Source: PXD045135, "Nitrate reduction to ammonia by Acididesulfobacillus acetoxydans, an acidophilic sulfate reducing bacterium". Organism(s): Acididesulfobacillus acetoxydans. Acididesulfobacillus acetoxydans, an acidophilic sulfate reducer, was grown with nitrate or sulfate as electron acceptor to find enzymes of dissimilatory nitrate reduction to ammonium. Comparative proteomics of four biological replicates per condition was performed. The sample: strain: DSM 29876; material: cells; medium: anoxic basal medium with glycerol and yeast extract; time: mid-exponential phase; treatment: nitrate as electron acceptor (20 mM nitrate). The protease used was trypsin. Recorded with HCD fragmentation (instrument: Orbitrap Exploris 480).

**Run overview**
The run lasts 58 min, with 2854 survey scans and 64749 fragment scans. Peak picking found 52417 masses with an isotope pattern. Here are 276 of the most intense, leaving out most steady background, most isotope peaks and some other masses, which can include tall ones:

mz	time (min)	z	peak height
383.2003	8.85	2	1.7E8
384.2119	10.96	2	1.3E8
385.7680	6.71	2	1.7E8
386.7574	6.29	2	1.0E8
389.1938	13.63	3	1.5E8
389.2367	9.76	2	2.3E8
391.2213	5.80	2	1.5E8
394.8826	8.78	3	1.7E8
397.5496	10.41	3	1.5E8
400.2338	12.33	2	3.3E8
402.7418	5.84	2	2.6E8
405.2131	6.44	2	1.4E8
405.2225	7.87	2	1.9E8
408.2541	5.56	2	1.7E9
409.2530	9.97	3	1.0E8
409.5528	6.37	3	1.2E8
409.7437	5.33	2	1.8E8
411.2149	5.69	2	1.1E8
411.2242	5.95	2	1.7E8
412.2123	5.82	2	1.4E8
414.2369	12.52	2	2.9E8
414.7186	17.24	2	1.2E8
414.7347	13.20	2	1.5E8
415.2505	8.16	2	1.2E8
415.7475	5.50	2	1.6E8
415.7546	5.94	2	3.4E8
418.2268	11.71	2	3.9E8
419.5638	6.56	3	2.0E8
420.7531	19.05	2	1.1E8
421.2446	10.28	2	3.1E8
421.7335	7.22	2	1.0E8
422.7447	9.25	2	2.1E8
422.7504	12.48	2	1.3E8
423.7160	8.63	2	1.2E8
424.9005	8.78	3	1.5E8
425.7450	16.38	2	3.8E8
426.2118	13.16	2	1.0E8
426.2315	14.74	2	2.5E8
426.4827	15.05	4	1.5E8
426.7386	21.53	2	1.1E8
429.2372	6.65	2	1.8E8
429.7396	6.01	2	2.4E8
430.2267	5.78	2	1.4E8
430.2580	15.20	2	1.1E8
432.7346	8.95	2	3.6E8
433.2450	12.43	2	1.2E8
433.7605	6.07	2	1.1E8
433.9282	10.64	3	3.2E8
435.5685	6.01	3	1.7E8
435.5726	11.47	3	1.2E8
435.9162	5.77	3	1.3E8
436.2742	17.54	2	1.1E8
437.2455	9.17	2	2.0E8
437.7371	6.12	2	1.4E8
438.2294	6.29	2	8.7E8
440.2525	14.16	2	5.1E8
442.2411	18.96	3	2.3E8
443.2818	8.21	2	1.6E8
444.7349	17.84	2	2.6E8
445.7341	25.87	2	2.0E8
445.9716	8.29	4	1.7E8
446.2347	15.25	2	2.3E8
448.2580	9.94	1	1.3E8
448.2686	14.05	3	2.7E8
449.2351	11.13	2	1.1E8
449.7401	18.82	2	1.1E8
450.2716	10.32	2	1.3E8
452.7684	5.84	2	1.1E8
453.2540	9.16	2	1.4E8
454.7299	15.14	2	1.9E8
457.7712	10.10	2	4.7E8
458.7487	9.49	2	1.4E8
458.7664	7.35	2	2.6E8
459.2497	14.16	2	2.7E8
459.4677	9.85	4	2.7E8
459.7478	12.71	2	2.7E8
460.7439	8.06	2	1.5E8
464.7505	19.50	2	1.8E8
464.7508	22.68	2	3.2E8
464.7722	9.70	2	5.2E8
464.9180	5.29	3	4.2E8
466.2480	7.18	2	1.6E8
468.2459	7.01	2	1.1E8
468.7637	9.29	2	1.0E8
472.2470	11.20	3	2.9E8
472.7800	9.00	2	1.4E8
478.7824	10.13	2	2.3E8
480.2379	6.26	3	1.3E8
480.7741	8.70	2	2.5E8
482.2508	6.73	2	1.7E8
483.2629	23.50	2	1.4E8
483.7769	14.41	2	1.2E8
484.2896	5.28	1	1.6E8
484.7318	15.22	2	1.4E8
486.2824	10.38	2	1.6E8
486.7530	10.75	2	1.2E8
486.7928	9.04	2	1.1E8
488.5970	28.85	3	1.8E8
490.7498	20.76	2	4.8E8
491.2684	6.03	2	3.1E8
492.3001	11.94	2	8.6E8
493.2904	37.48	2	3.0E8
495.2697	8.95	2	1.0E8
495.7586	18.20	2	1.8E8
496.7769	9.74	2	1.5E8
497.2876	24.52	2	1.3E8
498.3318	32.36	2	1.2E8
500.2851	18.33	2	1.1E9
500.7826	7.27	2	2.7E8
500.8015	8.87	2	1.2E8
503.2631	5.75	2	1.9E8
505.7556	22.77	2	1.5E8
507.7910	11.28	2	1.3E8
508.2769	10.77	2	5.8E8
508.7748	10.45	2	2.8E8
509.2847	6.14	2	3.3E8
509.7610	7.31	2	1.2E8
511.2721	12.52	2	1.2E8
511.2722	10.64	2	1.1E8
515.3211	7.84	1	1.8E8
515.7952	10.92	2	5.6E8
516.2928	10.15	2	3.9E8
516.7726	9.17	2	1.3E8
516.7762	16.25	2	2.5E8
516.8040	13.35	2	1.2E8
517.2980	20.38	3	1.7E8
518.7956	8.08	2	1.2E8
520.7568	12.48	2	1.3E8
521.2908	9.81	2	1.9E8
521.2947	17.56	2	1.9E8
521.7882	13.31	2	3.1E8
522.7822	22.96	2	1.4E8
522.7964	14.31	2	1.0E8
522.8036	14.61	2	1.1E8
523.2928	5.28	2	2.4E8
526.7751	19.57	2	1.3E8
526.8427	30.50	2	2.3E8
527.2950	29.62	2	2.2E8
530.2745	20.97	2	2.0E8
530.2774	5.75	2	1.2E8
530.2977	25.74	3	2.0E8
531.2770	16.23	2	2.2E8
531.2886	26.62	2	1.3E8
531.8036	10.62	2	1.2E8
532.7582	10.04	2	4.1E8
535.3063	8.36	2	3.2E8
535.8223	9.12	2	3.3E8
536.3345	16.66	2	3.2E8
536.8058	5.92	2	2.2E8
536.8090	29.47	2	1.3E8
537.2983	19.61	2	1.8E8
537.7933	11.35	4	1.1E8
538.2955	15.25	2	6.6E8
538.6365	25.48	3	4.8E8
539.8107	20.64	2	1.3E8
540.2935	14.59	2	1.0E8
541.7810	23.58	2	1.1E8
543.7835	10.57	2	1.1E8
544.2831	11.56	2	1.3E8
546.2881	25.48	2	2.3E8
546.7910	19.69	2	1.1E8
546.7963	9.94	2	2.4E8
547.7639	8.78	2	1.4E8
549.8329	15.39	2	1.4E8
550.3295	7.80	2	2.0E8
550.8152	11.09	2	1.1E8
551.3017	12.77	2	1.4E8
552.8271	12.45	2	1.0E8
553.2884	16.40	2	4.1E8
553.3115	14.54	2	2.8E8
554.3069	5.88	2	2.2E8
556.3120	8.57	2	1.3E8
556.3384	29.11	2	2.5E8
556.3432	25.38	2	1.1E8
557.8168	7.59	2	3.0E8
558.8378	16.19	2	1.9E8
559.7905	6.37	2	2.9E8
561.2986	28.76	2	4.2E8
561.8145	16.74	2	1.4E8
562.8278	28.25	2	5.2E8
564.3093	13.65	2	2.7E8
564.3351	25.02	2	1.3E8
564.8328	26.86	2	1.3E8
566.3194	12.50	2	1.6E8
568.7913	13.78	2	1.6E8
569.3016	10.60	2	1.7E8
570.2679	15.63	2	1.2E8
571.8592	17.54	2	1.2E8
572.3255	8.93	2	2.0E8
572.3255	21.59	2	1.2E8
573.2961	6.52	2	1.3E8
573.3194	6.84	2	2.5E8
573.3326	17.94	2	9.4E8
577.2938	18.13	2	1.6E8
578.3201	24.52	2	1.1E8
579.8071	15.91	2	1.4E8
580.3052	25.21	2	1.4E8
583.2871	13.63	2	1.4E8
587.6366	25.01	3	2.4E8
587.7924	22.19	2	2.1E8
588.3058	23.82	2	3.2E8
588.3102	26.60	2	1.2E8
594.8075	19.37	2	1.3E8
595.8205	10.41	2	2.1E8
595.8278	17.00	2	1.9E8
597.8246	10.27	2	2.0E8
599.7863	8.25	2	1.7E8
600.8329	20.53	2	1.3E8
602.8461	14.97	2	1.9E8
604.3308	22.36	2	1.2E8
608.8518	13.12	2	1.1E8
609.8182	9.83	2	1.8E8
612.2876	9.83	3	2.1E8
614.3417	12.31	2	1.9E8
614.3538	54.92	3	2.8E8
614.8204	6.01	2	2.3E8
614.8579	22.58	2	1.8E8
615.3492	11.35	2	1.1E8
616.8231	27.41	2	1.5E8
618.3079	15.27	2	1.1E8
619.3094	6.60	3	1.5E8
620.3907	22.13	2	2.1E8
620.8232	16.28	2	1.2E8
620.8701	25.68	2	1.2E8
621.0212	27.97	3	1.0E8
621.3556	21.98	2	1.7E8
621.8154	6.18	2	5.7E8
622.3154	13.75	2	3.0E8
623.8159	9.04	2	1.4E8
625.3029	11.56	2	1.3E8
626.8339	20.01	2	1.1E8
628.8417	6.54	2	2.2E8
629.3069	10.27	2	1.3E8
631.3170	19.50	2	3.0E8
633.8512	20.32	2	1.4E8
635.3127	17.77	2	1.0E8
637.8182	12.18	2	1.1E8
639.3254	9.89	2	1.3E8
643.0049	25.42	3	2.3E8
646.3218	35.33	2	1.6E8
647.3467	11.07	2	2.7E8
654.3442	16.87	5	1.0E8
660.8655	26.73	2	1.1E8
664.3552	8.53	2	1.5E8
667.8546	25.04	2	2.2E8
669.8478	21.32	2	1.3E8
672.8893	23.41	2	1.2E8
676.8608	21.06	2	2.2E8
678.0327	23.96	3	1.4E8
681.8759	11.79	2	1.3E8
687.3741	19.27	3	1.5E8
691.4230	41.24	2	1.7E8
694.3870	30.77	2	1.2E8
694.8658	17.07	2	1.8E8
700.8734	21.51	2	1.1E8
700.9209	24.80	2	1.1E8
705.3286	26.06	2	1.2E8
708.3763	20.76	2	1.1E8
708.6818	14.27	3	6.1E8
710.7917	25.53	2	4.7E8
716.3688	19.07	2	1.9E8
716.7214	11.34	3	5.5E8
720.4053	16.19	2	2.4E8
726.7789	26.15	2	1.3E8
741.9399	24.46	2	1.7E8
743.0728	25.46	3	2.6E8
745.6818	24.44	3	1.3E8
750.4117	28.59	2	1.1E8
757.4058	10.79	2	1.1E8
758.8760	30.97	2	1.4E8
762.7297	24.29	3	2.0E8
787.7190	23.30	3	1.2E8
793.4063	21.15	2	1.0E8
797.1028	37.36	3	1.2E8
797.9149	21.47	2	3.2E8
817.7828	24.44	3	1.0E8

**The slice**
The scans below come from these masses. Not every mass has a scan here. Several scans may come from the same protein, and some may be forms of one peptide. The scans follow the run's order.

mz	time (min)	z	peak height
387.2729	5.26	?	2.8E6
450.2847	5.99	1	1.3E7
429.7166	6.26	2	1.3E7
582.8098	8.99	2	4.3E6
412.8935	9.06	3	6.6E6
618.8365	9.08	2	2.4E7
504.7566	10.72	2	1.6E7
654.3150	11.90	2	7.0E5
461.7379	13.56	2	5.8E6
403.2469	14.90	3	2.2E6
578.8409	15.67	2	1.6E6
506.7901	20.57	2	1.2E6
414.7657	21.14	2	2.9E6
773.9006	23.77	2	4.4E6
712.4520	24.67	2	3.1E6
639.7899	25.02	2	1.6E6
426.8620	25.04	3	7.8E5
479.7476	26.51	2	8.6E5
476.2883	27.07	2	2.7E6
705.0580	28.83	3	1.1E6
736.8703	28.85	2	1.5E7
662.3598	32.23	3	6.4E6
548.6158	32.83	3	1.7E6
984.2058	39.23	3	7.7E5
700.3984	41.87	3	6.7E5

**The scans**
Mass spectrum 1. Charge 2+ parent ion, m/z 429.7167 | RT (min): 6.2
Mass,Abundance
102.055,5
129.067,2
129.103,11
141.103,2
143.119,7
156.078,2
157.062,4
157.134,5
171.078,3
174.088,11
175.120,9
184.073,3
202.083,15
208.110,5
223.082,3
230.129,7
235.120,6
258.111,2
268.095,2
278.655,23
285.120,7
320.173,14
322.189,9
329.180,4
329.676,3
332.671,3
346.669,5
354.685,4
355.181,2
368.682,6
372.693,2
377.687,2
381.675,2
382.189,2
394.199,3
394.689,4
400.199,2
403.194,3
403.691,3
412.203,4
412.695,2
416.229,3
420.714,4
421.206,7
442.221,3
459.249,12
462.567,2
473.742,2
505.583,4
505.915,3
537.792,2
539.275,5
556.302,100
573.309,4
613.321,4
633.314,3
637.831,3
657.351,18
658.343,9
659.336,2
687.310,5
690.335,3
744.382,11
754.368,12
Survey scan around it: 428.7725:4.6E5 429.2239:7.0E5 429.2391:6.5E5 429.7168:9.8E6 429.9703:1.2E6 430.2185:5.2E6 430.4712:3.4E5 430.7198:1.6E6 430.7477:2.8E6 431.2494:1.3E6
Proposed peptides: {"NSTPHFR": "99%"}
From: ATP phosphoribosyltransferase regulatory subunit (hisZ, A0A8S0VXX7)
Peak identities: [(556.302, "y4"), (278.655, "y4++"), (657.351, "y5"), (202.083, "b2"), (320.173, "y5-H2O++"), (459.249, "y3"), (744.382, "y6"), (174.088, "a2"), (175.120, "y1"), (322.189, "y2"), (285.120, "b3-H2O"), (421.206, "parent-NH3++"), (235.120, "PH internal"), (539.275, "y4-NH3"), (329.180, "y5++"), (420.714, "parent-H2O++"), (184.073, "b2-H2O"), (442.221, "y3-NH3"), (382.189, "PHF internal"), (372.693, "y6++")]

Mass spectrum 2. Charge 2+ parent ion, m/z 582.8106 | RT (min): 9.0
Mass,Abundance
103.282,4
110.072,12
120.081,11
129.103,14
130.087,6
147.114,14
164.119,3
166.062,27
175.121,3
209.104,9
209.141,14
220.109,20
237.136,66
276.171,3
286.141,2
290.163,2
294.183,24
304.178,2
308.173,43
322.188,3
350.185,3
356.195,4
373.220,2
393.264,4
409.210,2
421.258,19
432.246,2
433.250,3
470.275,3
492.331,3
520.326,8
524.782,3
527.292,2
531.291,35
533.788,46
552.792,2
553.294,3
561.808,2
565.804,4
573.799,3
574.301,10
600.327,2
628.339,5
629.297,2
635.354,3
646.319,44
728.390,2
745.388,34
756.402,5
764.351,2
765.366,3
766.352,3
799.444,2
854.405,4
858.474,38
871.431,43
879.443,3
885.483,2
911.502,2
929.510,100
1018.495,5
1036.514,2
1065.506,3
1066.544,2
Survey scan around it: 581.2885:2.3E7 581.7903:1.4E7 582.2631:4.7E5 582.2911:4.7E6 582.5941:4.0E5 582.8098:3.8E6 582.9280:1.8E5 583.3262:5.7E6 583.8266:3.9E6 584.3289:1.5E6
Proposed peptides: {"RLAEGTQDFK": "99%"}
From: Chaperone protein HtpG (htpG, A0A8S0XBU3)
Peak identities: [(871.431, "b8"), (294.183, "y2"), (129.103, "y1-H2O"), (147.114, "y1"), (120.081, "imm. F"), (130.087, "y1-NH3"), (628.339, "b6"), (1018.495, "b9"), (756.402, "b7"), (854.405, "b8-NH3"), (470.275, "b4"), (573.799, "parent-H2O++"), (276.171, "y2-H2O"), (527.292, "b5"), (409.210, "y3")]

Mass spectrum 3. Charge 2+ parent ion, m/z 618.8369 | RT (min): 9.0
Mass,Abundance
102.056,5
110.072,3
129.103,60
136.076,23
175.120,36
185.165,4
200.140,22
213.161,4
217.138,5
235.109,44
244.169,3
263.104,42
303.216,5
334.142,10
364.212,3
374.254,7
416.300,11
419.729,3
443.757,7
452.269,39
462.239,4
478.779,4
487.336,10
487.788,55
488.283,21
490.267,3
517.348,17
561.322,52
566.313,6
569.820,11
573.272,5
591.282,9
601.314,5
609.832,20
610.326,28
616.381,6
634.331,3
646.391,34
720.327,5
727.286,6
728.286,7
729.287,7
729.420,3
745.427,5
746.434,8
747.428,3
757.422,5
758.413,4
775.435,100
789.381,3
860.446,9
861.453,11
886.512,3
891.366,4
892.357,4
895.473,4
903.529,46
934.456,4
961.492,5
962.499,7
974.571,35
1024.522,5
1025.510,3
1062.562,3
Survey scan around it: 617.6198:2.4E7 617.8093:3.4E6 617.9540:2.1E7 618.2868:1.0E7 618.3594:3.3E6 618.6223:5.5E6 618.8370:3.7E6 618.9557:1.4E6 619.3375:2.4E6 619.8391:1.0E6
Proposed peptides: {"DFAKEETLKR": "99%"}
From: Chaperone protein HtpG (htpG, A0A8S0XBU3)
Peak identities: [(775.435, "y6"), (487.788, "y8++"), (561.322, "y9++"), (903.529, "y7"), (235.109, "a2"), (263.104, "b2"), (452.269, "y7++"), (175.120, "y1"), (974.571, "y8"), (646.391, "y5"), (610.326, "parent-NH3++"), (200.140, "AK internal"), (609.832, "parent-H2O++"), (517.348, "y4"), (416.300, "y3"), (334.142, "b3"), (591.282, "b5"), (443.757, "y7-NH3++"), (573.272, "b5-H2O"), (757.422, "y6-H2O"), (102.056, "imm. E"), (303.216, "y2"), (720.327, "b6"), (758.413, "y6-NH3"), (478.779, "y8-H2O++"), (934.456, "b8"), (462.239, "b4"), (1062.562, "b9"), (886.512, "y7-NH3")]
Apparently also in the isolation window: M(+15.99)QHEANYTDEELAKR/3 at m/z 617.62, with y3 374.254, y4 487.336, y5 616.381, b6 727.286, y6 745.427

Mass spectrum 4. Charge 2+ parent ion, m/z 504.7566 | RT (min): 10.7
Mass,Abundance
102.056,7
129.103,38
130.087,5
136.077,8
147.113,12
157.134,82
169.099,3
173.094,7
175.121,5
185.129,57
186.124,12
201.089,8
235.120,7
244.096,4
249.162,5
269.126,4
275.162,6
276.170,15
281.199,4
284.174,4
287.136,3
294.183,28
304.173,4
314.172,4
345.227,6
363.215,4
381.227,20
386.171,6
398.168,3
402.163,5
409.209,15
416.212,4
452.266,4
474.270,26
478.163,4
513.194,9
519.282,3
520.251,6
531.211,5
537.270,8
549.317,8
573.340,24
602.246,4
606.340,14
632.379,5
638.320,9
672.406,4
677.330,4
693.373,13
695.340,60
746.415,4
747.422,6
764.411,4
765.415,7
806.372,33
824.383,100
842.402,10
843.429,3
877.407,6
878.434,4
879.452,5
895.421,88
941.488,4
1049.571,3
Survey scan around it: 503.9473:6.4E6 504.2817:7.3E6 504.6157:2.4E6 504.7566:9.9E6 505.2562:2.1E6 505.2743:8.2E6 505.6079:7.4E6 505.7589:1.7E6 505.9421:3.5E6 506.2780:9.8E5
Compared with scan 2, the neutral mass is about 156.11 Da lighter. Shared peaks include scan 2's y1, y2 and y3. Shifted by that mass: scan 2's b4 to 314.172 (b3 here).
Proposed peptides: {"LAEGTQDFK": "99%"}
From: Chaperone protein HtpG (htpG, A0A8S0XBU3)
Peak identities: [(824.383, "y7"), (895.421, "y8"), (157.134, "a2"), (695.340, "y6"), (185.129, "b2"), (129.103, "y1-H2O"), (806.372, "y7-H2O"), (294.183, "y2"), (409.209, "y3"), (147.113, "y1"), (638.320, "y5"), (537.270, "y4"), (201.089, "AE internal"), (173.094, "AE-CO internal"), (102.056, "imm. E"), (877.407, "y8-H2O"), (130.087, "y1-NH3"), (402.163, "GTQD internal"), (244.096, "QD internal"), (677.330, "y6-H2O"), (314.172, "b3"), (269.126, "GTQ-H2O internal"), (287.136, "GTQ internal")]
Apparently also in the isolation window: GKLYGLNASGPAPHK/3 at m/z 503.95, with b2 186.124, y2 284.174, y3 381.227, y4 452.266, y5 549.317, y6 606.340, b6 632.379, y7 693.373, y8 764.411

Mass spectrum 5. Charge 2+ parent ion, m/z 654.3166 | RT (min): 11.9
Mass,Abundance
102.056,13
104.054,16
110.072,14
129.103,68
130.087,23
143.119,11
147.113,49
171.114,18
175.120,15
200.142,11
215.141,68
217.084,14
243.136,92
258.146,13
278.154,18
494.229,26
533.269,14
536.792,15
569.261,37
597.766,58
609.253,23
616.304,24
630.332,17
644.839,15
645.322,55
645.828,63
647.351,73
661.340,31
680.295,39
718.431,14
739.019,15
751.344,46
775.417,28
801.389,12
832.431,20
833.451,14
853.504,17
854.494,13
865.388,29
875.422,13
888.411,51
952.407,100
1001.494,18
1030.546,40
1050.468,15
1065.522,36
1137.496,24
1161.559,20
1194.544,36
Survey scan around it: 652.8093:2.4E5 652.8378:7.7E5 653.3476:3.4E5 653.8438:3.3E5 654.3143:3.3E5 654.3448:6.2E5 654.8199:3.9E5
Proposed peptides: {"ELISNAADAM(+15.99)EK": "99%"}
From: Chaperone protein HtpG (htpG, A0A8S0XBU3)
Peak identities: [(952.407, "y9"), (243.136, "b2"), (129.103, "y1-H2O"), (215.141, "a2"), (888.411, "y9-CH4SO"), (147.113, "y1"), (680.295, "y6"), (494.229, "y4"), (130.087, "y1-NH3"), (609.253, "y5"), (1161.559, "y11-NH3"), (1001.494, "y10-CH4SO"), (104.054, "imm. M"), (102.056, "a1"), (258.146, "y2-H2O")]

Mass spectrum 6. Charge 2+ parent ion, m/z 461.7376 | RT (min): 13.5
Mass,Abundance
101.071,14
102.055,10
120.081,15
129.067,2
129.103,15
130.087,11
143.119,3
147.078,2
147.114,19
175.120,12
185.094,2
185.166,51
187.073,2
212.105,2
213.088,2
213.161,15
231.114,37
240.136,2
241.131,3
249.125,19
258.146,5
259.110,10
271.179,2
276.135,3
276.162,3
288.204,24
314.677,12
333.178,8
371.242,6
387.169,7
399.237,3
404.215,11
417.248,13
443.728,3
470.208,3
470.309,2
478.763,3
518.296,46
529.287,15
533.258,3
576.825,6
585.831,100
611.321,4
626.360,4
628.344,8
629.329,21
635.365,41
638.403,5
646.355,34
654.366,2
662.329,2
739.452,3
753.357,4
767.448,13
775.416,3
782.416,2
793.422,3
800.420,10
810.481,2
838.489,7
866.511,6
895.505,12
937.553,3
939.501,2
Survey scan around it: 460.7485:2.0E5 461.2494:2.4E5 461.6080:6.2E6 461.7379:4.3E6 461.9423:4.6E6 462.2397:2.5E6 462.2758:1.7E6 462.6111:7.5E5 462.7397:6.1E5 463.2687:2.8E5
Proposed peptides: {"EFQTEIR": "99%"}
From: Chaperone protein HtpG (htpG, A0A8S0XBU3)
Peak identities: [(518.296, "y4"), (646.355, "y5"), (288.204, "y2"), (629.329, "y5-NH3"), (249.125, "a2"), (120.081, "imm. F"), (101.071, "imm. Q"), (417.248, "y3"), (314.677, "y5-H2O++"), (175.120, "y1"), (102.055, "a1"), (259.110, "b2-H2O"), (628.344, "y5-H2O"), (387.169, "b3-H2O"), (793.422, "y6"), (399.237, "y3-H2O"), (775.416, "y6-H2O"), (271.179, "y2-NH3")]
Apparently also in the isolation window: IVLTRPAVEAGEK/3 at m/z 461.61, with y1 147.114, b2 213.161, y3 333.178, y4 404.215, y5 533.258, y8 800.420

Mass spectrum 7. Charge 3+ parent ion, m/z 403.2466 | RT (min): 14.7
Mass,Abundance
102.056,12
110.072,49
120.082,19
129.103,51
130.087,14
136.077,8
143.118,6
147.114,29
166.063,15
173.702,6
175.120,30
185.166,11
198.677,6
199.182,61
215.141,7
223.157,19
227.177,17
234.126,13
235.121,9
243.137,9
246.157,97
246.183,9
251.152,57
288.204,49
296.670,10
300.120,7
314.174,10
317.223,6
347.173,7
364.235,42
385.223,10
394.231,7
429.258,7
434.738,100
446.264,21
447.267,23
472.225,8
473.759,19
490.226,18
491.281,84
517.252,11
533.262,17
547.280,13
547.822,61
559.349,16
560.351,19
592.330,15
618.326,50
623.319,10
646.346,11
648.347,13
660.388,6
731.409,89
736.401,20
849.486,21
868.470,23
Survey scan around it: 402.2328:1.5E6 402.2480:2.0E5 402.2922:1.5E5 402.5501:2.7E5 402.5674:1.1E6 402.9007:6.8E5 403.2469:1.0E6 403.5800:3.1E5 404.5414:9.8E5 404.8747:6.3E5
Proposed peptides: {"IILHLKEDAR": "99%"}
From: Chaperone protein HtpG (htpG, A0A8S0XBU3)
Peak identities: [(434.738, "y7++"), (246.157, "y2"), (731.409, "y6"), (491.281, "y8++"), (547.822, "y9++"), (199.182, "a2"), (251.152, "LH internal"), (618.326, "y5"), (110.072, "imm. H"), (364.235, "ILH internal"), (175.120, "y1"), (868.470, "y7"), (223.157, "LH-CO internal"), (490.226, "y4"), (227.177, "b2"), (102.056, "imm. E")]
Apparently also in the isolation window: SKTSEIIEAVK/3 at m/z 402.23, with y1 147.114, y2 246.183, y3 317.223, y4 446.264, b5 533.262, y5 559.349, b6 646.346

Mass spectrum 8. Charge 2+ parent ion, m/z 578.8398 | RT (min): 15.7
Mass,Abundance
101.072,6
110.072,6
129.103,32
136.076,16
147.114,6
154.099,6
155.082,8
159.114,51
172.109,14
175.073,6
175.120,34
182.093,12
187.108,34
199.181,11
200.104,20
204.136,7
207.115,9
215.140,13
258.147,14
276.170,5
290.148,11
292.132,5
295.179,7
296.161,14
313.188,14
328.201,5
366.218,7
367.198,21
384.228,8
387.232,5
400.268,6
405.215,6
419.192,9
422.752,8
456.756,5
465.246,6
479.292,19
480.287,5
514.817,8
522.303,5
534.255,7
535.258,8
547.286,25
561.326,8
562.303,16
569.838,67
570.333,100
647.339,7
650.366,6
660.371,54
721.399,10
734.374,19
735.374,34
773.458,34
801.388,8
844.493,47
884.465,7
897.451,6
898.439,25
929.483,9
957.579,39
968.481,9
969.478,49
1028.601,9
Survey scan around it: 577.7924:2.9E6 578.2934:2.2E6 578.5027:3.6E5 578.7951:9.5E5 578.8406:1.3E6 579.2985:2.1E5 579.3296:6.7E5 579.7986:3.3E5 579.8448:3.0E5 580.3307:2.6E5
Proposed peptides: {"QALAILKEDR": "99%"}
From: 1-acyl-sn-glycerol-3-phosphate acyltransferase (DEACI_2599, A0A8S0VXL7)
Peak identities: [(570.333, "parent-NH3++"), (569.838, "parent-H2O++"), (660.371, "y5"), (844.493, "y7"), (957.579, "y8"), (773.458, "y6"), (175.120, "y1"), (547.286, "y4"), (367.198, "b4-NH3"), (200.104, "b2"), (479.292, "y8++"), (172.109, "a2"), (296.161, "b3-NH3"), (313.188, "b3"), (182.093, "b2-H2O"), (290.148, "y2"), (419.192, "y3"), (514.817, "y9++"), (384.228, "b4"), (422.752, "y7++"), (366.218, "b4-H2O"), (295.179, "b3-H2O"), (101.072, "a1"), (480.287, "b5-NH3"), (387.232, "y6++")]
Apparently also in the isolation window: SVAYSIEETR/2 at m/z 577.79, with b2 187.108, b3 258.147, y2 276.170, y3 405.215, y4 534.255, y5 647.339, y6 734.374, y8 968.481

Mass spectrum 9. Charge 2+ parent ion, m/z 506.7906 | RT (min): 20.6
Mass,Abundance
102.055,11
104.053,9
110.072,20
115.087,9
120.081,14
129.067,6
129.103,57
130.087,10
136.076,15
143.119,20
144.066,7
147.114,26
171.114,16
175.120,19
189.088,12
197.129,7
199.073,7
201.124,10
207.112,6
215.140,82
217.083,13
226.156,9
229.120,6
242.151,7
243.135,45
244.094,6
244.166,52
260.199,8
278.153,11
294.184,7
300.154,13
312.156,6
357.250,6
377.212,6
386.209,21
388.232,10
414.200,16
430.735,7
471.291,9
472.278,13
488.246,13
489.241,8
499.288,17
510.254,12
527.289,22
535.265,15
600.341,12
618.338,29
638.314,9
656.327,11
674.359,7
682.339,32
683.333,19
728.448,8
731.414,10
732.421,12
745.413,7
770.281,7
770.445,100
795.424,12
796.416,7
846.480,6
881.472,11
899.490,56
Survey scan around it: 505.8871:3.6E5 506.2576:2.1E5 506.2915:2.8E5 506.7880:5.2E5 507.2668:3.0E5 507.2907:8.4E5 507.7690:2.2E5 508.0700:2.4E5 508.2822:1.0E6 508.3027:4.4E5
Proposed peptides: {"IEGLENIPK": "99%"}
From: 1-acyl-sn-glycerol-3-phosphate acyltransferase (DEACI_2599, A0A8S0VXL7)
Peak identities: [(770.445, "y7"), (215.140, "a2"), (129.103, "y1-H2O"), (899.490, "y8"), (244.166, "y2"), (243.135, "b2"), (147.114, "y1"), (143.119, "GL-CO internal"), (414.200, "GLEN internal"), (171.114, "GL internal"), (300.154, "b3"), (600.341, "y5"), (656.327, "b6"), (102.055, "imm. E"), (881.472, "y8-H2O"), (130.087, "y1-NH3"), (638.314, "b6-H2O"), (226.156, "y2-H2O"), (471.291, "y4"), (244.094, "EN internal"), (377.212, "y7-NH3++"), (357.250, "y3")]
Apparently also in the isolation window: DTIFM(+15.99)NVR/2 at m/z 506.25, with y1 175.120, b2 217.083, y3 388.232, y4 535.265, y5 682.339, y6 795.424

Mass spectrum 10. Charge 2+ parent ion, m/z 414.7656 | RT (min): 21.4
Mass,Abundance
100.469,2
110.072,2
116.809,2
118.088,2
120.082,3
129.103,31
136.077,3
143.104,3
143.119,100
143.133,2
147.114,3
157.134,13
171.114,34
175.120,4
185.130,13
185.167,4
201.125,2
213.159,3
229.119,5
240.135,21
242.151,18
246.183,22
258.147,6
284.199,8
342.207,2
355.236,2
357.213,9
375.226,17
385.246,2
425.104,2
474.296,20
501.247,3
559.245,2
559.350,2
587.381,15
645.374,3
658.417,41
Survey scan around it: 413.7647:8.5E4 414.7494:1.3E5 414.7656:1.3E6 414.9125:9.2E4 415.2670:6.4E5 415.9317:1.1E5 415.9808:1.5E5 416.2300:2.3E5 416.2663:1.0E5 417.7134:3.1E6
Proposed peptides: {"GIALVEKV": "99%"}
From: ATP phosphoribosyltransferase regulatory subunit (hisZ, A0A8S0VXX7)
Peak identities: [(143.119, "a2"), (658.417, "y6"), (171.114, "b2"), (246.183, "y2"), (240.135, "EK-H2O internal"), (474.296, "y4"), (242.151, "b3"), (375.226, "y3"), (587.381, "y5"), (157.134, "IA-CO internal"), (185.130, "IA internal"), (357.213, "y3-H2O"), (284.199, "ALV internal"), (258.147, "EK internal"), (229.119, "VE internal"), (185.167, "LV-CO internal"), (213.159, "LV internal"), (201.125, "VE-CO internal"), (118.088, "y1"), (355.236, "b4")]

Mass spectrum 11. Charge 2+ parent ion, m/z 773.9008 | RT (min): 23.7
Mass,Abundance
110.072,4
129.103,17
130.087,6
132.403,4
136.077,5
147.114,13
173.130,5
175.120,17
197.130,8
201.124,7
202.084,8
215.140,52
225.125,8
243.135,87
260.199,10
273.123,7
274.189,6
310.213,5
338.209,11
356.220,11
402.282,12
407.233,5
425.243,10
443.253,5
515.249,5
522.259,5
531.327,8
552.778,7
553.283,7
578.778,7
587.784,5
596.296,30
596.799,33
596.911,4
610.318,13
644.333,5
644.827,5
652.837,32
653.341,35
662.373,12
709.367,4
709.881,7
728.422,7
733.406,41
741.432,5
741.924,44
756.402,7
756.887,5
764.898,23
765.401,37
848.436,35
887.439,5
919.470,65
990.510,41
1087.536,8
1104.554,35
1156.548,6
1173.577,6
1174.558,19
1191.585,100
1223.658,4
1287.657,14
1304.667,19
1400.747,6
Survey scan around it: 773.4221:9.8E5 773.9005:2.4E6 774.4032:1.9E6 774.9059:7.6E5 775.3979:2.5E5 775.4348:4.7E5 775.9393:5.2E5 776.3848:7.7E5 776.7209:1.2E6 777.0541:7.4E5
Compared with scan 5, this peptide measures about 239.17 Da heavier. The peaks in common include scan 5's b2. Shifted by that mass: scan 5's y4 to 733.406 (y6 here), y5 to 848.436 (y7 here), y6 to 919.470 (y8 here), y9 to 1191.585 (y11 here).
Proposed peptides: {"ELISNAADAMEKVR": "99%"}
From: Chaperone protein HtpG (htpG, A0A8S0XBU3)
Peak identities: [(1191.585, "y11"), (243.135, "b2"), (919.470, "y8"), (215.140, "a2"), (990.510, "y9"), (733.406, "y6"), (765.401, "parent-H2O++ iso1"), (848.436, "y7"), (1104.554, "y10"), (653.341, "y12++ iso1"), (596.799, "y11++ iso1"), (652.837, "y12++"), (596.296, "y11++"), (764.898, "parent-H2O++"), (1174.558, "y11-NH3"), (1304.667, "y12"), (175.120, "y1"), (610.318, "b6-H2O"), (402.282, "y3"), (662.373, "y5"), (356.220, "b3"), (338.209, "b3-H2O"), (425.243, "b4-H2O"), (531.327, "y4"), (225.125, "b2-H2O"), (202.084, "SN internal"), (1087.536, "y10-NH3"), (201.124, "IS internal"), (553.283, "y10++ iso1"), (552.778, "y10++"), (1173.577, "y11-H2O"), (274.189, "y2"), (587.784, "y11-NH3++"), (443.253, "b4"), (644.333, "y12-NH3++"), (173.130, "IS-CO internal")]

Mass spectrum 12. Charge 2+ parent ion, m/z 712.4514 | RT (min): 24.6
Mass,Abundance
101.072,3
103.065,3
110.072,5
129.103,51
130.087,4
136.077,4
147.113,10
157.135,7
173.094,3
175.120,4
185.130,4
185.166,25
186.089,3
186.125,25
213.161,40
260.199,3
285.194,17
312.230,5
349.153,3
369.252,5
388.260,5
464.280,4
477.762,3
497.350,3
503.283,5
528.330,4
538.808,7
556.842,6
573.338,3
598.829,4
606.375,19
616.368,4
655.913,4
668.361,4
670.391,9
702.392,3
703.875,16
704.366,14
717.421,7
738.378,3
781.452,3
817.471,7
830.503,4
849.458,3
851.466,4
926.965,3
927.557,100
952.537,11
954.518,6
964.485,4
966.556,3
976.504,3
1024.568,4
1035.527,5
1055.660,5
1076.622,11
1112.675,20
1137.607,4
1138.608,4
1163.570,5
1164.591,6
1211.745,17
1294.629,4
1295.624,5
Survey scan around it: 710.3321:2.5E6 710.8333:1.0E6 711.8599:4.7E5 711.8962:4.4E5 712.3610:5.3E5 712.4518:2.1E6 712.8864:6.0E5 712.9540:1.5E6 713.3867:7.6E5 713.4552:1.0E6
Proposed peptides: {"LVVGKPLTLDQLK": "99%"}
From: 1-acyl-sn-glycerol-3-phosphate acyltransferase (DEACI_2599, A0A8S0VXL7)
Peak identities: [(927.557, "y8"), (129.103, "y1-H2O"), (213.161, "b2"), (185.166, "a2"), (186.125, "GK internal"), (1112.675, "y10"), (606.375, "y11++"), (1211.745, "y11"), (285.194, "VGK internal"), (147.113, "y1"), (717.421, "y6"), (556.842, "y10++"), (503.283, "y4"), (312.230, "b3"), (388.260, "y3"), (1055.660, "y9"), (369.252, "b4"), (130.087, "y1-NH3"), (464.280, "y8++"), (528.330, "y9++"), (655.913, "y12++"), (668.361, "PLTLDQ internal"), (616.368, "y5"), (830.503, "y7"), (260.199, "y2"), (497.350, "b5"), (101.072, "imm. Q")]
Apparently also in the isolation window: QGYPKLDSITFR/2 at m/z 712.89, with y1 175.120, b2 186.089, b3 349.153, y6 738.378, y7 851.466, y9 1076.622

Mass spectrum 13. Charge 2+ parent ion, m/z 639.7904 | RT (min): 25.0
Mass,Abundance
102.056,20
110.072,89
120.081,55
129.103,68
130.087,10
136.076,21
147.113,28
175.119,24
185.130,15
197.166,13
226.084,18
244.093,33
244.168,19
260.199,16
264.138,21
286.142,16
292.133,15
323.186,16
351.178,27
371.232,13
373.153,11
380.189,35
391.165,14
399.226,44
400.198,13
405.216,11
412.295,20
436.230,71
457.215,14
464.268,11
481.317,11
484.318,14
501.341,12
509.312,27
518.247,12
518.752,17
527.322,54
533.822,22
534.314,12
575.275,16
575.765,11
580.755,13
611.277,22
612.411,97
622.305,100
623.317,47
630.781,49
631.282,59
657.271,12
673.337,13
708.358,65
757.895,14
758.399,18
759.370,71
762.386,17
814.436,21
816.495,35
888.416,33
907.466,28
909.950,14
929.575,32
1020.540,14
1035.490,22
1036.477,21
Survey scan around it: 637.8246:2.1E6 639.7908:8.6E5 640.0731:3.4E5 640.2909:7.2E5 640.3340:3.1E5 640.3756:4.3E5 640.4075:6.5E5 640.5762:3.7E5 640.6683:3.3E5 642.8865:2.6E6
Proposed peptides: {"ENFEHWGFGR": "99%"}
From: Chaperone protein HtpG (htpG, A0A8S0XBU3)
Peak identities: [(622.305, "y5"), (110.072, "imm. H"), (759.370, "y6"), (436.230, "y4"), (631.282, "parent-NH3++"), (120.081, "imm. F"), (630.781, "parent-H2O++"), (380.189, "y6++"), (888.416, "y7"), (244.093, "b2"), (175.119, "y1"), (1035.490, "y8"), (102.056, "a1"), (226.084, "b2-H2O"), (575.275, "y9++"), (391.165, "b3"), (657.271, "b5"), (518.247, "y8++"), (373.153, "b3-H2O")]
Apparently also in the isolation window: AAAHLSLDAGILK/2 at m/z 640.38, with y1 147.113, y2 260.199, b4 351.178, y5 501.341, b10 907.466, y9 929.575

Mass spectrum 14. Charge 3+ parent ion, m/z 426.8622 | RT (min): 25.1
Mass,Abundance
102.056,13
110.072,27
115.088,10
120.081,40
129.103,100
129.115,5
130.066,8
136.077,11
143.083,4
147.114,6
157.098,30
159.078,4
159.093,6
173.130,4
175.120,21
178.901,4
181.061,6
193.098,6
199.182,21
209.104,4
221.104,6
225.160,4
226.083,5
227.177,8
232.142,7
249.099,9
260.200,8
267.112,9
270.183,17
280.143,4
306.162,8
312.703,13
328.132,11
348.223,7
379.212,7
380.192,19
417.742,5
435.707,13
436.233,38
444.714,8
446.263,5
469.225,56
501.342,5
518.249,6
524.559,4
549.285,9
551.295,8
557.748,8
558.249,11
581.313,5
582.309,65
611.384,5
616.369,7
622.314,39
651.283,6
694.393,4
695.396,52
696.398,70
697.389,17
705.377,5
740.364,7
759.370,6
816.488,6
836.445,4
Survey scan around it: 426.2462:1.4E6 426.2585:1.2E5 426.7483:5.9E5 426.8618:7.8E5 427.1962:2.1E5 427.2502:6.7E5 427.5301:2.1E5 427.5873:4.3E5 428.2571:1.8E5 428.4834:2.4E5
The same neutral mass as scan 13, at another charge and at about the same time. The peaks in common include that scan's y1, y4, y5, y6, y6++ and y8++.
Proposed peptides: {"ENFEHWGFGR": "99%"}
From: Chaperone protein HtpG (htpG, A0A8S0XBU3)
Peak identities: [(120.081, "imm. F"), (622.314, "y5"), (436.233, "y4"), (110.072, "imm. H"), (175.120, "y1"), (380.192, "y6++"), (435.707, "y7-H2O++"), (102.056, "a1"), (444.714, "y7++"), (379.212, "y3"), (232.142, "y2"), (518.249, "y8++"), (159.093, "imm. W"), (759.370, "y6"), (226.083, "b2-H2O"), (129.115, "imm. R")]
Apparently also in the isolation window: AAAHLSLDAGILK/3 at m/z 427.25, with b2 143.083, y1 147.114, y2 260.200, y5 501.342, b6 551.295, y6 616.369, y8 816.488

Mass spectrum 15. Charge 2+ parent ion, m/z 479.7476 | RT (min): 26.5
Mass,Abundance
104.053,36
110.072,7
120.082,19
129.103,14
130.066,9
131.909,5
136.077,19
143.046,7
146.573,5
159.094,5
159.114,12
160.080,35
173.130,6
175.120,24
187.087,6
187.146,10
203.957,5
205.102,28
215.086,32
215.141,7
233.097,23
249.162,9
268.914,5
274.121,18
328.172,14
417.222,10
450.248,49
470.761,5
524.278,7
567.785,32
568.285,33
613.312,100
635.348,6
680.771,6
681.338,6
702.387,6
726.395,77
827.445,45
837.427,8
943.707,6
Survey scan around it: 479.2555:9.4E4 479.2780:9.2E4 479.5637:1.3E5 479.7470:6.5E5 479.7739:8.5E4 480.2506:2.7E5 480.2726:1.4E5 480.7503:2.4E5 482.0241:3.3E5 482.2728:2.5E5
Proposed peptides: {"MTLYGFAR": "99%"}
From: 1-acyl-sn-glycerol-3-phosphate acyltransferase (DEACI_2599, A0A8S0VXL7)
Peak identities: [(613.312, "y5"), (726.395, "y6"), (450.248, "y4"), (827.445, "y7"), (104.053, "imm. M"), (215.086, "b2-H2O"), (205.102, "a2"), (175.120, "y1"), (233.097, "b2"), (136.077, "imm. Y"), (120.082, "imm. F"), (328.172, "b3-H2O"), (187.146, "TL-CO internal"), (215.141, "TL internal")]

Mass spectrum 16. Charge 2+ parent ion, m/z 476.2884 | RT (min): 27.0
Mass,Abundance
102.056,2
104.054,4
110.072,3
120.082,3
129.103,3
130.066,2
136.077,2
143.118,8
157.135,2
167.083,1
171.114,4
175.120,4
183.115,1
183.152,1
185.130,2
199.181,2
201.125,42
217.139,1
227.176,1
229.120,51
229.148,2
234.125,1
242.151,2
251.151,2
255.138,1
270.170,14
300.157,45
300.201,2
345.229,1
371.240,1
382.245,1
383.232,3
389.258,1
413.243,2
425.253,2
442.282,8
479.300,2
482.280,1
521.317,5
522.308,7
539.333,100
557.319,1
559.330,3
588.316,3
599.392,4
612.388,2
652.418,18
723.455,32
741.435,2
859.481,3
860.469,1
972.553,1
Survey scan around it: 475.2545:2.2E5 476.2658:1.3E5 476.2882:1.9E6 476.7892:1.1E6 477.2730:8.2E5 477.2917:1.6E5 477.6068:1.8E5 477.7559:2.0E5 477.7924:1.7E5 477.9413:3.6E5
Proposed peptides: {"DLALPPGLR": "99%"}
From: ATP phosphoribosyltransferase regulatory subunit (hisZ, A0A8S0VXX7)
Peak identities: [(539.333, "y5"), (229.120, "b2"), (300.157, "b3"), (201.125, "a2"), (723.455, "y7"), (652.418, "y6"), (270.170, "y5++"), (442.282, "y4"), (143.118, "GL-CO internal"), (522.308, "y5-NH3"), (171.114, "GL internal"), (175.120, "y1"), (157.135, "LA-CO internal"), (185.130, "LA internal"), (425.253, "y4-NH3"), (413.243, "b4"), (345.229, "y3")]

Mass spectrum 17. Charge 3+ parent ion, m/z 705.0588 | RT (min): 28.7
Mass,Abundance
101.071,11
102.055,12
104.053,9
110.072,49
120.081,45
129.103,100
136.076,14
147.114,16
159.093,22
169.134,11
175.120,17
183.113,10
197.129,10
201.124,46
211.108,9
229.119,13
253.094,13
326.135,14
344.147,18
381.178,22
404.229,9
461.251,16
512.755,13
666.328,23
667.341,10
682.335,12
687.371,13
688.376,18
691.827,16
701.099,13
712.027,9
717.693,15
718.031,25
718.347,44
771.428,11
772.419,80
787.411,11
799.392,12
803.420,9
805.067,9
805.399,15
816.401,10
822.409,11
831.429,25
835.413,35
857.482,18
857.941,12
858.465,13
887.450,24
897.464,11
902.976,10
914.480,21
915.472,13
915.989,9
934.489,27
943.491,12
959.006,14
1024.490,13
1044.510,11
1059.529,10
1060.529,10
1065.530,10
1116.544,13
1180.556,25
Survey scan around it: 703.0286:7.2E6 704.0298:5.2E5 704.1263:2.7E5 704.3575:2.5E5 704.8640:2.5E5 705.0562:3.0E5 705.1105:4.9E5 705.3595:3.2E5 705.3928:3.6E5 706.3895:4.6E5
Proposed peptides: {"KVLIQEQSKDILPEWMR": "90%"}
From: Chaperone protein HtpG (htpG, A0A8S0XBU3)
Peak identities: [(718.347, "y5"), (934.489, "y15-H2O++"), (831.429, "y6"), (159.093, "imm. W"), (175.120, "y1"), (102.055, "imm. E"), (943.491, "y15++"), (101.071, "imm. Q"), (1060.529, "y8 iso1"), (1059.529, "y8"), (104.053, "imm. M")]
Apparently also in the isolation window: EVDM(+15.99)VMNLGWAK/2 at m/z 704.84, with y1 147.114, b2 229.119, b3 344.147, y3 404.229, y4 461.251, y9 1065.530, y10 1180.556

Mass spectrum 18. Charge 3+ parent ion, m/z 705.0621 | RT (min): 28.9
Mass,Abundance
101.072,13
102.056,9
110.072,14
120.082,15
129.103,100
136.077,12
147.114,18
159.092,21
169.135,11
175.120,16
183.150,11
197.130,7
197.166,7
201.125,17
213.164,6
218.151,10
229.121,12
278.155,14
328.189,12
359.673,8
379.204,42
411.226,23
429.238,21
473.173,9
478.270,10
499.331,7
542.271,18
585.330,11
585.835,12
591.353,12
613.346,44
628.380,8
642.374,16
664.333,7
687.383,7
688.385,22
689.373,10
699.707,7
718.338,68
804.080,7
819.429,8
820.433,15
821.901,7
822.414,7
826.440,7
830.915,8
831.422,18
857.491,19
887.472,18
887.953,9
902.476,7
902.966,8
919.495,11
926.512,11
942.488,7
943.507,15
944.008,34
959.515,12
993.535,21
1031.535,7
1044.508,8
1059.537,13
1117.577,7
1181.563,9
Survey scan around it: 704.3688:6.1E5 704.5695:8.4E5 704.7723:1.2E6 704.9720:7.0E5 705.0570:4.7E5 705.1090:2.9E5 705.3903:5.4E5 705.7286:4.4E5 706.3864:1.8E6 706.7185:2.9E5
The same precursor as scan 17 and at about the same time. The peaks in common include scan 17's y1, y5, y6, y8 and y15++.
Proposed peptides: {"KVLIQEQSKDILPEWMR": "90%"}
From: Chaperone protein HtpG (htpG, A0A8S0XBU3)
Peak identities: [(718.338, "y5"), (944.008, "y15++ iso1"), (159.092, "imm. W"), (831.422, "y6"), (175.120, "y1"), (943.507, "y15++"), (1059.537, "y8"), (101.072, "imm. Q"), (585.835, "b10++ iso1"), (585.330, "b10++"), (102.056, "imm. E"), (359.673, "y5++"), (821.901, "y13-NH3++")]

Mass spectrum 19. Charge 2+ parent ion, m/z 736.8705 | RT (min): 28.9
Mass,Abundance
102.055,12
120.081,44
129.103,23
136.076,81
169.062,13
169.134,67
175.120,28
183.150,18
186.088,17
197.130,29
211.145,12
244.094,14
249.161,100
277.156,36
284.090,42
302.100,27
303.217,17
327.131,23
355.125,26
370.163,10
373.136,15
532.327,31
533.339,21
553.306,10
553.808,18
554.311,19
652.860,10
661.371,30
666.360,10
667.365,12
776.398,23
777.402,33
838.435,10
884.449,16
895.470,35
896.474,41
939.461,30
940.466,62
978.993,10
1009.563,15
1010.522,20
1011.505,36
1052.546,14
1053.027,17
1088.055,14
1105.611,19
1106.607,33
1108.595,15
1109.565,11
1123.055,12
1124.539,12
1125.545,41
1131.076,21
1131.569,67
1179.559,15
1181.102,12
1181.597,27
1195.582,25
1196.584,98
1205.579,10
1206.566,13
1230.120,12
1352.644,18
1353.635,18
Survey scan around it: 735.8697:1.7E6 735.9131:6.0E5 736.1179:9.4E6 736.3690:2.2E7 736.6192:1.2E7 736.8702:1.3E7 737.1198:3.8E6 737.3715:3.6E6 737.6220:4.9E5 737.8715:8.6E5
Proposed peptides: {"YIANAYDEPLFR isolated at M+1": "99%"}
From: Chaperone protein HtpG (htpG, A0A8S0XBU3)
Peak identities: [(249.161, "a2"), (1196.584, "y10 iso1"), (136.076, "imm. Y"), (940.466, "y7 iso1"), (120.081, "imm. F"), (1125.545, "y9 iso1"), (277.156, "b2"), (777.402, "y6 iso1"), (532.327, "y4"), (939.461, "y7"), (661.371, "y5"), (175.120, "y1"), (1195.582, "y10"), (776.398, "y6"), (102.055, "imm. E"), (1124.539, "y9")]

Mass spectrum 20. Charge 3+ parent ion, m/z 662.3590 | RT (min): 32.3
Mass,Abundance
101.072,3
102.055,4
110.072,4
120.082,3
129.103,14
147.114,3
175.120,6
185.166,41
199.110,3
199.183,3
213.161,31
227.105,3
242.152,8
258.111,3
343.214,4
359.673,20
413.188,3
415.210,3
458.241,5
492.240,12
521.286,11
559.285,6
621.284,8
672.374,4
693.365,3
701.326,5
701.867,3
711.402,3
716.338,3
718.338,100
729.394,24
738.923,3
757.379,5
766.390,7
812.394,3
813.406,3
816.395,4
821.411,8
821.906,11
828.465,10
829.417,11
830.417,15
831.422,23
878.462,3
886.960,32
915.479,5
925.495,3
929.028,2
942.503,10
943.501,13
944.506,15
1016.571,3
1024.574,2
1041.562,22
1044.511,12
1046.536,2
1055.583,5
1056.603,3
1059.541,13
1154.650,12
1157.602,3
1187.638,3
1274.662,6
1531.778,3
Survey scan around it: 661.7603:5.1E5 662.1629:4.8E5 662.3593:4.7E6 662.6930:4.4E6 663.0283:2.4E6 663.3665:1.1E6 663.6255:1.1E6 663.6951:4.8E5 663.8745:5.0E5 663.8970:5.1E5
Against scan 17, the neutral mass is about 128.10 Da lighter. Recurring here: scan 17's y1, y5, y6, y8 and y15++.
Proposed peptides: {"VLIQEQSKDILPEWMR": "99%"}
From: Chaperone protein HtpG (htpG, A0A8S0XBU3)
Peak identities: [(718.338, "y5"), (185.166, "a2"), (886.960, "y14++"), (213.161, "b2"), (831.422, "y6"), (1041.562, "b9"), (359.673, "y5++"), (830.417, "y13++"), (944.506, "y7"), (943.501, "y15++"), (1059.541, "y8"), (492.240, "y3"), (1154.650, "b10"), (521.286, "b9++"), (821.906, "y13-NH3++"), (621.284, "y4"), (242.152, "IQ internal"), (821.411, "y13-H2O++"), (766.390, "y12++"), (1274.662, "y10"), (175.120, "y1"), (757.379, "y12-H2O++"), (102.055, "imm. E"), (711.402, "b6"), (1187.638, "y9"), (227.105, "PE internal"), (701.867, "y11++"), (199.110, "PE-CO internal"), (258.111, "QE internal"), (813.406, "y6-H2O"), (1531.778, "y12"), (101.072, "imm. Q")]

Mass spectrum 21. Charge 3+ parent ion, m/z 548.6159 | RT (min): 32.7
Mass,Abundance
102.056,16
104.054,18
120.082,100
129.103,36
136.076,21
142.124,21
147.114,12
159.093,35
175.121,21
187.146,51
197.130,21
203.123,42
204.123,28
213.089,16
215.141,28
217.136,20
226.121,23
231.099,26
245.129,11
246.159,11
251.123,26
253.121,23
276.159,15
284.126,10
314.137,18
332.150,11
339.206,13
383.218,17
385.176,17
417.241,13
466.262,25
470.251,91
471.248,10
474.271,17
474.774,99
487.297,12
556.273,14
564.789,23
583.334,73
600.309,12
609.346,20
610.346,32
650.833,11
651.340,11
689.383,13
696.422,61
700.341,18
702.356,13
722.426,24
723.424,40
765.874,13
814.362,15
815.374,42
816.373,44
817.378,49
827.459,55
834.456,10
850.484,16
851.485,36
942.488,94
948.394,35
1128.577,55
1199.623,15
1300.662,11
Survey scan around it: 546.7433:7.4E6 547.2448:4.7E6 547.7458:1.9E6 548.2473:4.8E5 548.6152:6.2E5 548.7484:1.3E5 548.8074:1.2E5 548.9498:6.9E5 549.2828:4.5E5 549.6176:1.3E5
Proposed peptides: {"ITETAWDMLISHAR": "99%"}
From: ParE toxin of type II toxin-antitoxin system, parDE (DEACI_1998, A0A8S0X665)
Peak identities: [(942.488, "y8"), (470.251, "y4"), (583.334, "y5"), (696.422, "y6"), (1128.577, "y9"), (827.459, "y7"), (187.146, "a2"), (817.378, "b7"), (159.093, "imm. W"), (215.141, "b2"), (231.099, "TE internal"), (564.789, "y9++"), (197.130, "b2-H2O"), (175.121, "y1"), (104.054, "imm. M"), (314.137, "TET-H2O internal"), (383.218, "y3"), (102.056, "imm. E"), (213.089, "TE-H2O internal"), (1199.623, "y10"), (556.273, "y9-NH3++"), (702.356, "b6"), (765.874, "y13++"), (600.309, "y10++"), (332.150, "TET internal"), (1300.662, "y11"), (651.340, "y11++ iso1"), (246.159, "y2"), (650.833, "y11++")]

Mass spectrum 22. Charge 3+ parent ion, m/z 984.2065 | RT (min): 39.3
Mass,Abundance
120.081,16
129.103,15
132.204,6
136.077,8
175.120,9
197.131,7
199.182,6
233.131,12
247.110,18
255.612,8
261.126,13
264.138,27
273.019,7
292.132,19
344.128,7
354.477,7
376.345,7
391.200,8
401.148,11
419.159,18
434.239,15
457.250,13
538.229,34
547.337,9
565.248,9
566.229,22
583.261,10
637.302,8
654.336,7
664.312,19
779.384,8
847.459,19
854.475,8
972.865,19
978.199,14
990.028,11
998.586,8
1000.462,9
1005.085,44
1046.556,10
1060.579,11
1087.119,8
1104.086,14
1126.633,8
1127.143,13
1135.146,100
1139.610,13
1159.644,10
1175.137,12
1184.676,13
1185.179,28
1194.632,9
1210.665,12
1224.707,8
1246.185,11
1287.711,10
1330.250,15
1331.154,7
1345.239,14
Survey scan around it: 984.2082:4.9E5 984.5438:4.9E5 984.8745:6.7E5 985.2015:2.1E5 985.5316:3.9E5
Proposed peptides: {"QYSGFVPYPVLLNGQKVNTVQALWTK": "90%"}
From: Chaperone protein HtpG (htpG, A0A8S0XBU3)
Peak identities: [(1135.146, "y20++"), (1005.085, "y18++"), (1185.179, "y21++ iso1"), (264.138, "a2"), (566.229, "b5-NH3"), (664.312, "b6-H2O"), (292.132, "b2"), (419.159, "b4-NH3"), (120.081, "imm. F"), (1330.250, "y24++"), (434.239, "y3"), (129.103, "y1-H2O"), (978.199, "parent-H2O+++"), (1184.676, "y21++"), (1127.143, "y20-NH3++ iso1"), (261.126, "PY internal"), (457.250, "VPYP internal"), (233.131, "PY-CO internal"), (1060.579, "y9"), (583.261, "b5"), (1159.644, "y10"), (565.248, "b5-H2O"), (547.337, "y4"), (136.077, "imm. Y"), (1126.633, "y20-NH3++"), (391.200, "SGFV internal"), (779.384, "b7"), (197.131, "VP internal")]

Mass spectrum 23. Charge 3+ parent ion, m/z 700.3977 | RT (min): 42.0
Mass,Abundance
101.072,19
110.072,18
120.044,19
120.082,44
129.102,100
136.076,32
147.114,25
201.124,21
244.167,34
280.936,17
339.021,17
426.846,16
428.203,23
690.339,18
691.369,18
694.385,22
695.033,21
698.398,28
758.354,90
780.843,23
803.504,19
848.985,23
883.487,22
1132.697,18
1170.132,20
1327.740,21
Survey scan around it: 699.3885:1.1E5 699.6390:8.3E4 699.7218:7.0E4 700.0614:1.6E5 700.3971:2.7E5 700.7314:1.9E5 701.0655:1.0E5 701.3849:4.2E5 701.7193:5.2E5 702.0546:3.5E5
Proposed peptides: {"LHFSSDAPISLQSLLFVPK": "85%", "none of these": "15%"}
From: Chaperone protein HtpG (htpG, A0A8S0XBU3)
Peak identities: [(129.102, "y1-H2O"), (758.354, "b7"), (120.082, "imm. F"), (244.167, "y2"), (147.114, "y1"), (428.203, "b8++"), (694.385, "parent-H2O+++"), (803.504, "y7"), (101.072, "imm. Q"), (110.072, "imm. H")]

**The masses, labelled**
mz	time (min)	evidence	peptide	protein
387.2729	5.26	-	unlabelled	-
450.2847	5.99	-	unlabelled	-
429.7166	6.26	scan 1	NSTPHFR	hisZ
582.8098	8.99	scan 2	RLAEGTQDFK	htpG
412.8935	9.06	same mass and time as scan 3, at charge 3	DFAKEETLKR	htpG
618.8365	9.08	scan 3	DFAKEETLKR	htpG
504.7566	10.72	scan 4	LAEGTQDFK	htpG
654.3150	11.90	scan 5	ELISNAADAM(+15.99)EK	htpG
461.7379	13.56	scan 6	EFQTEIR	htpG
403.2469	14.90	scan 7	IILHLKEDAR	htpG
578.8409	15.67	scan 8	QALAILKEDR	1-acyl-sn-glycerol-3-phosphate acyltransferase (A0A8S0VXL7)
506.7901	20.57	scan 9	IEGLENIPK	1-acyl-sn-glycerol-3-phosphate acyltransferase (A0A8S0VXL7)
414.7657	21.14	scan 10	GIALVEKV	hisZ
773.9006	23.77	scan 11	ELISNAADAMEKVR	htpG
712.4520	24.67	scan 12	LVVGKPLTLDQLK	1-acyl-sn-glycerol-3-phosphate acyltransferase (A0A8S0VXL7)
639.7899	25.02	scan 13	ENFEHWGFGR	htpG
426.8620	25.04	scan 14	ENFEHWGFGR	htpG
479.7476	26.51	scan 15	MTLYGFAR	1-acyl-sn-glycerol-3-phosphate acyltransferase (A0A8S0VXL7)
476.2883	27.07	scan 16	DLALPPGLR	hisZ
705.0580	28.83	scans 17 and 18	KVLIQEQSKDILPEWMR	htpG
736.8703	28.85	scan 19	YIANAYDEPLFR isolated at M+1	htpG
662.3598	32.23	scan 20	VLIQEQSKDILPEWMR	htpG
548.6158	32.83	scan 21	ITETAWDMLISHAR	ParE toxin of type II toxin-antitoxin system, parDE (A0A8S0X665)
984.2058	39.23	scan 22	QYSGFVPYPVLLNGQKVNTVQALWTK	htpG
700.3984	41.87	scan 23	LHFSSDAPISLQSLLFVPK	htpG

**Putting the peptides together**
- Scans 1, 10 and 16: 3 peptides of ATP phosphoribosyltransferase regulatory subunit (hisZ, A0A8S0VXX7). These scans cover residues 112-118, 171-179 and 375-382 of its 382 residues.
- Scans 2, 3, 4, 5, 6, 7, 11, 13, 14, 17, 18, 19, 20, 22 and 23: 13 peptides of Chaperone protein HtpG (htpG, A0A8S0XBU3). These scans cover residues 9-15, 35-48, 109-118, 175-194, 198-223, 239-279 and 290-306 of its 615 residues.
- Scans 8, 9, 12 and 15: 4 peptides of 1-acyl-sn-glycerol-3-phosphate acyltransferase (DEACI_2599, A0A8S0VXL7). These scans cover residues 1-8, 22-30, 95-104 and 159-171 of its 194 residues.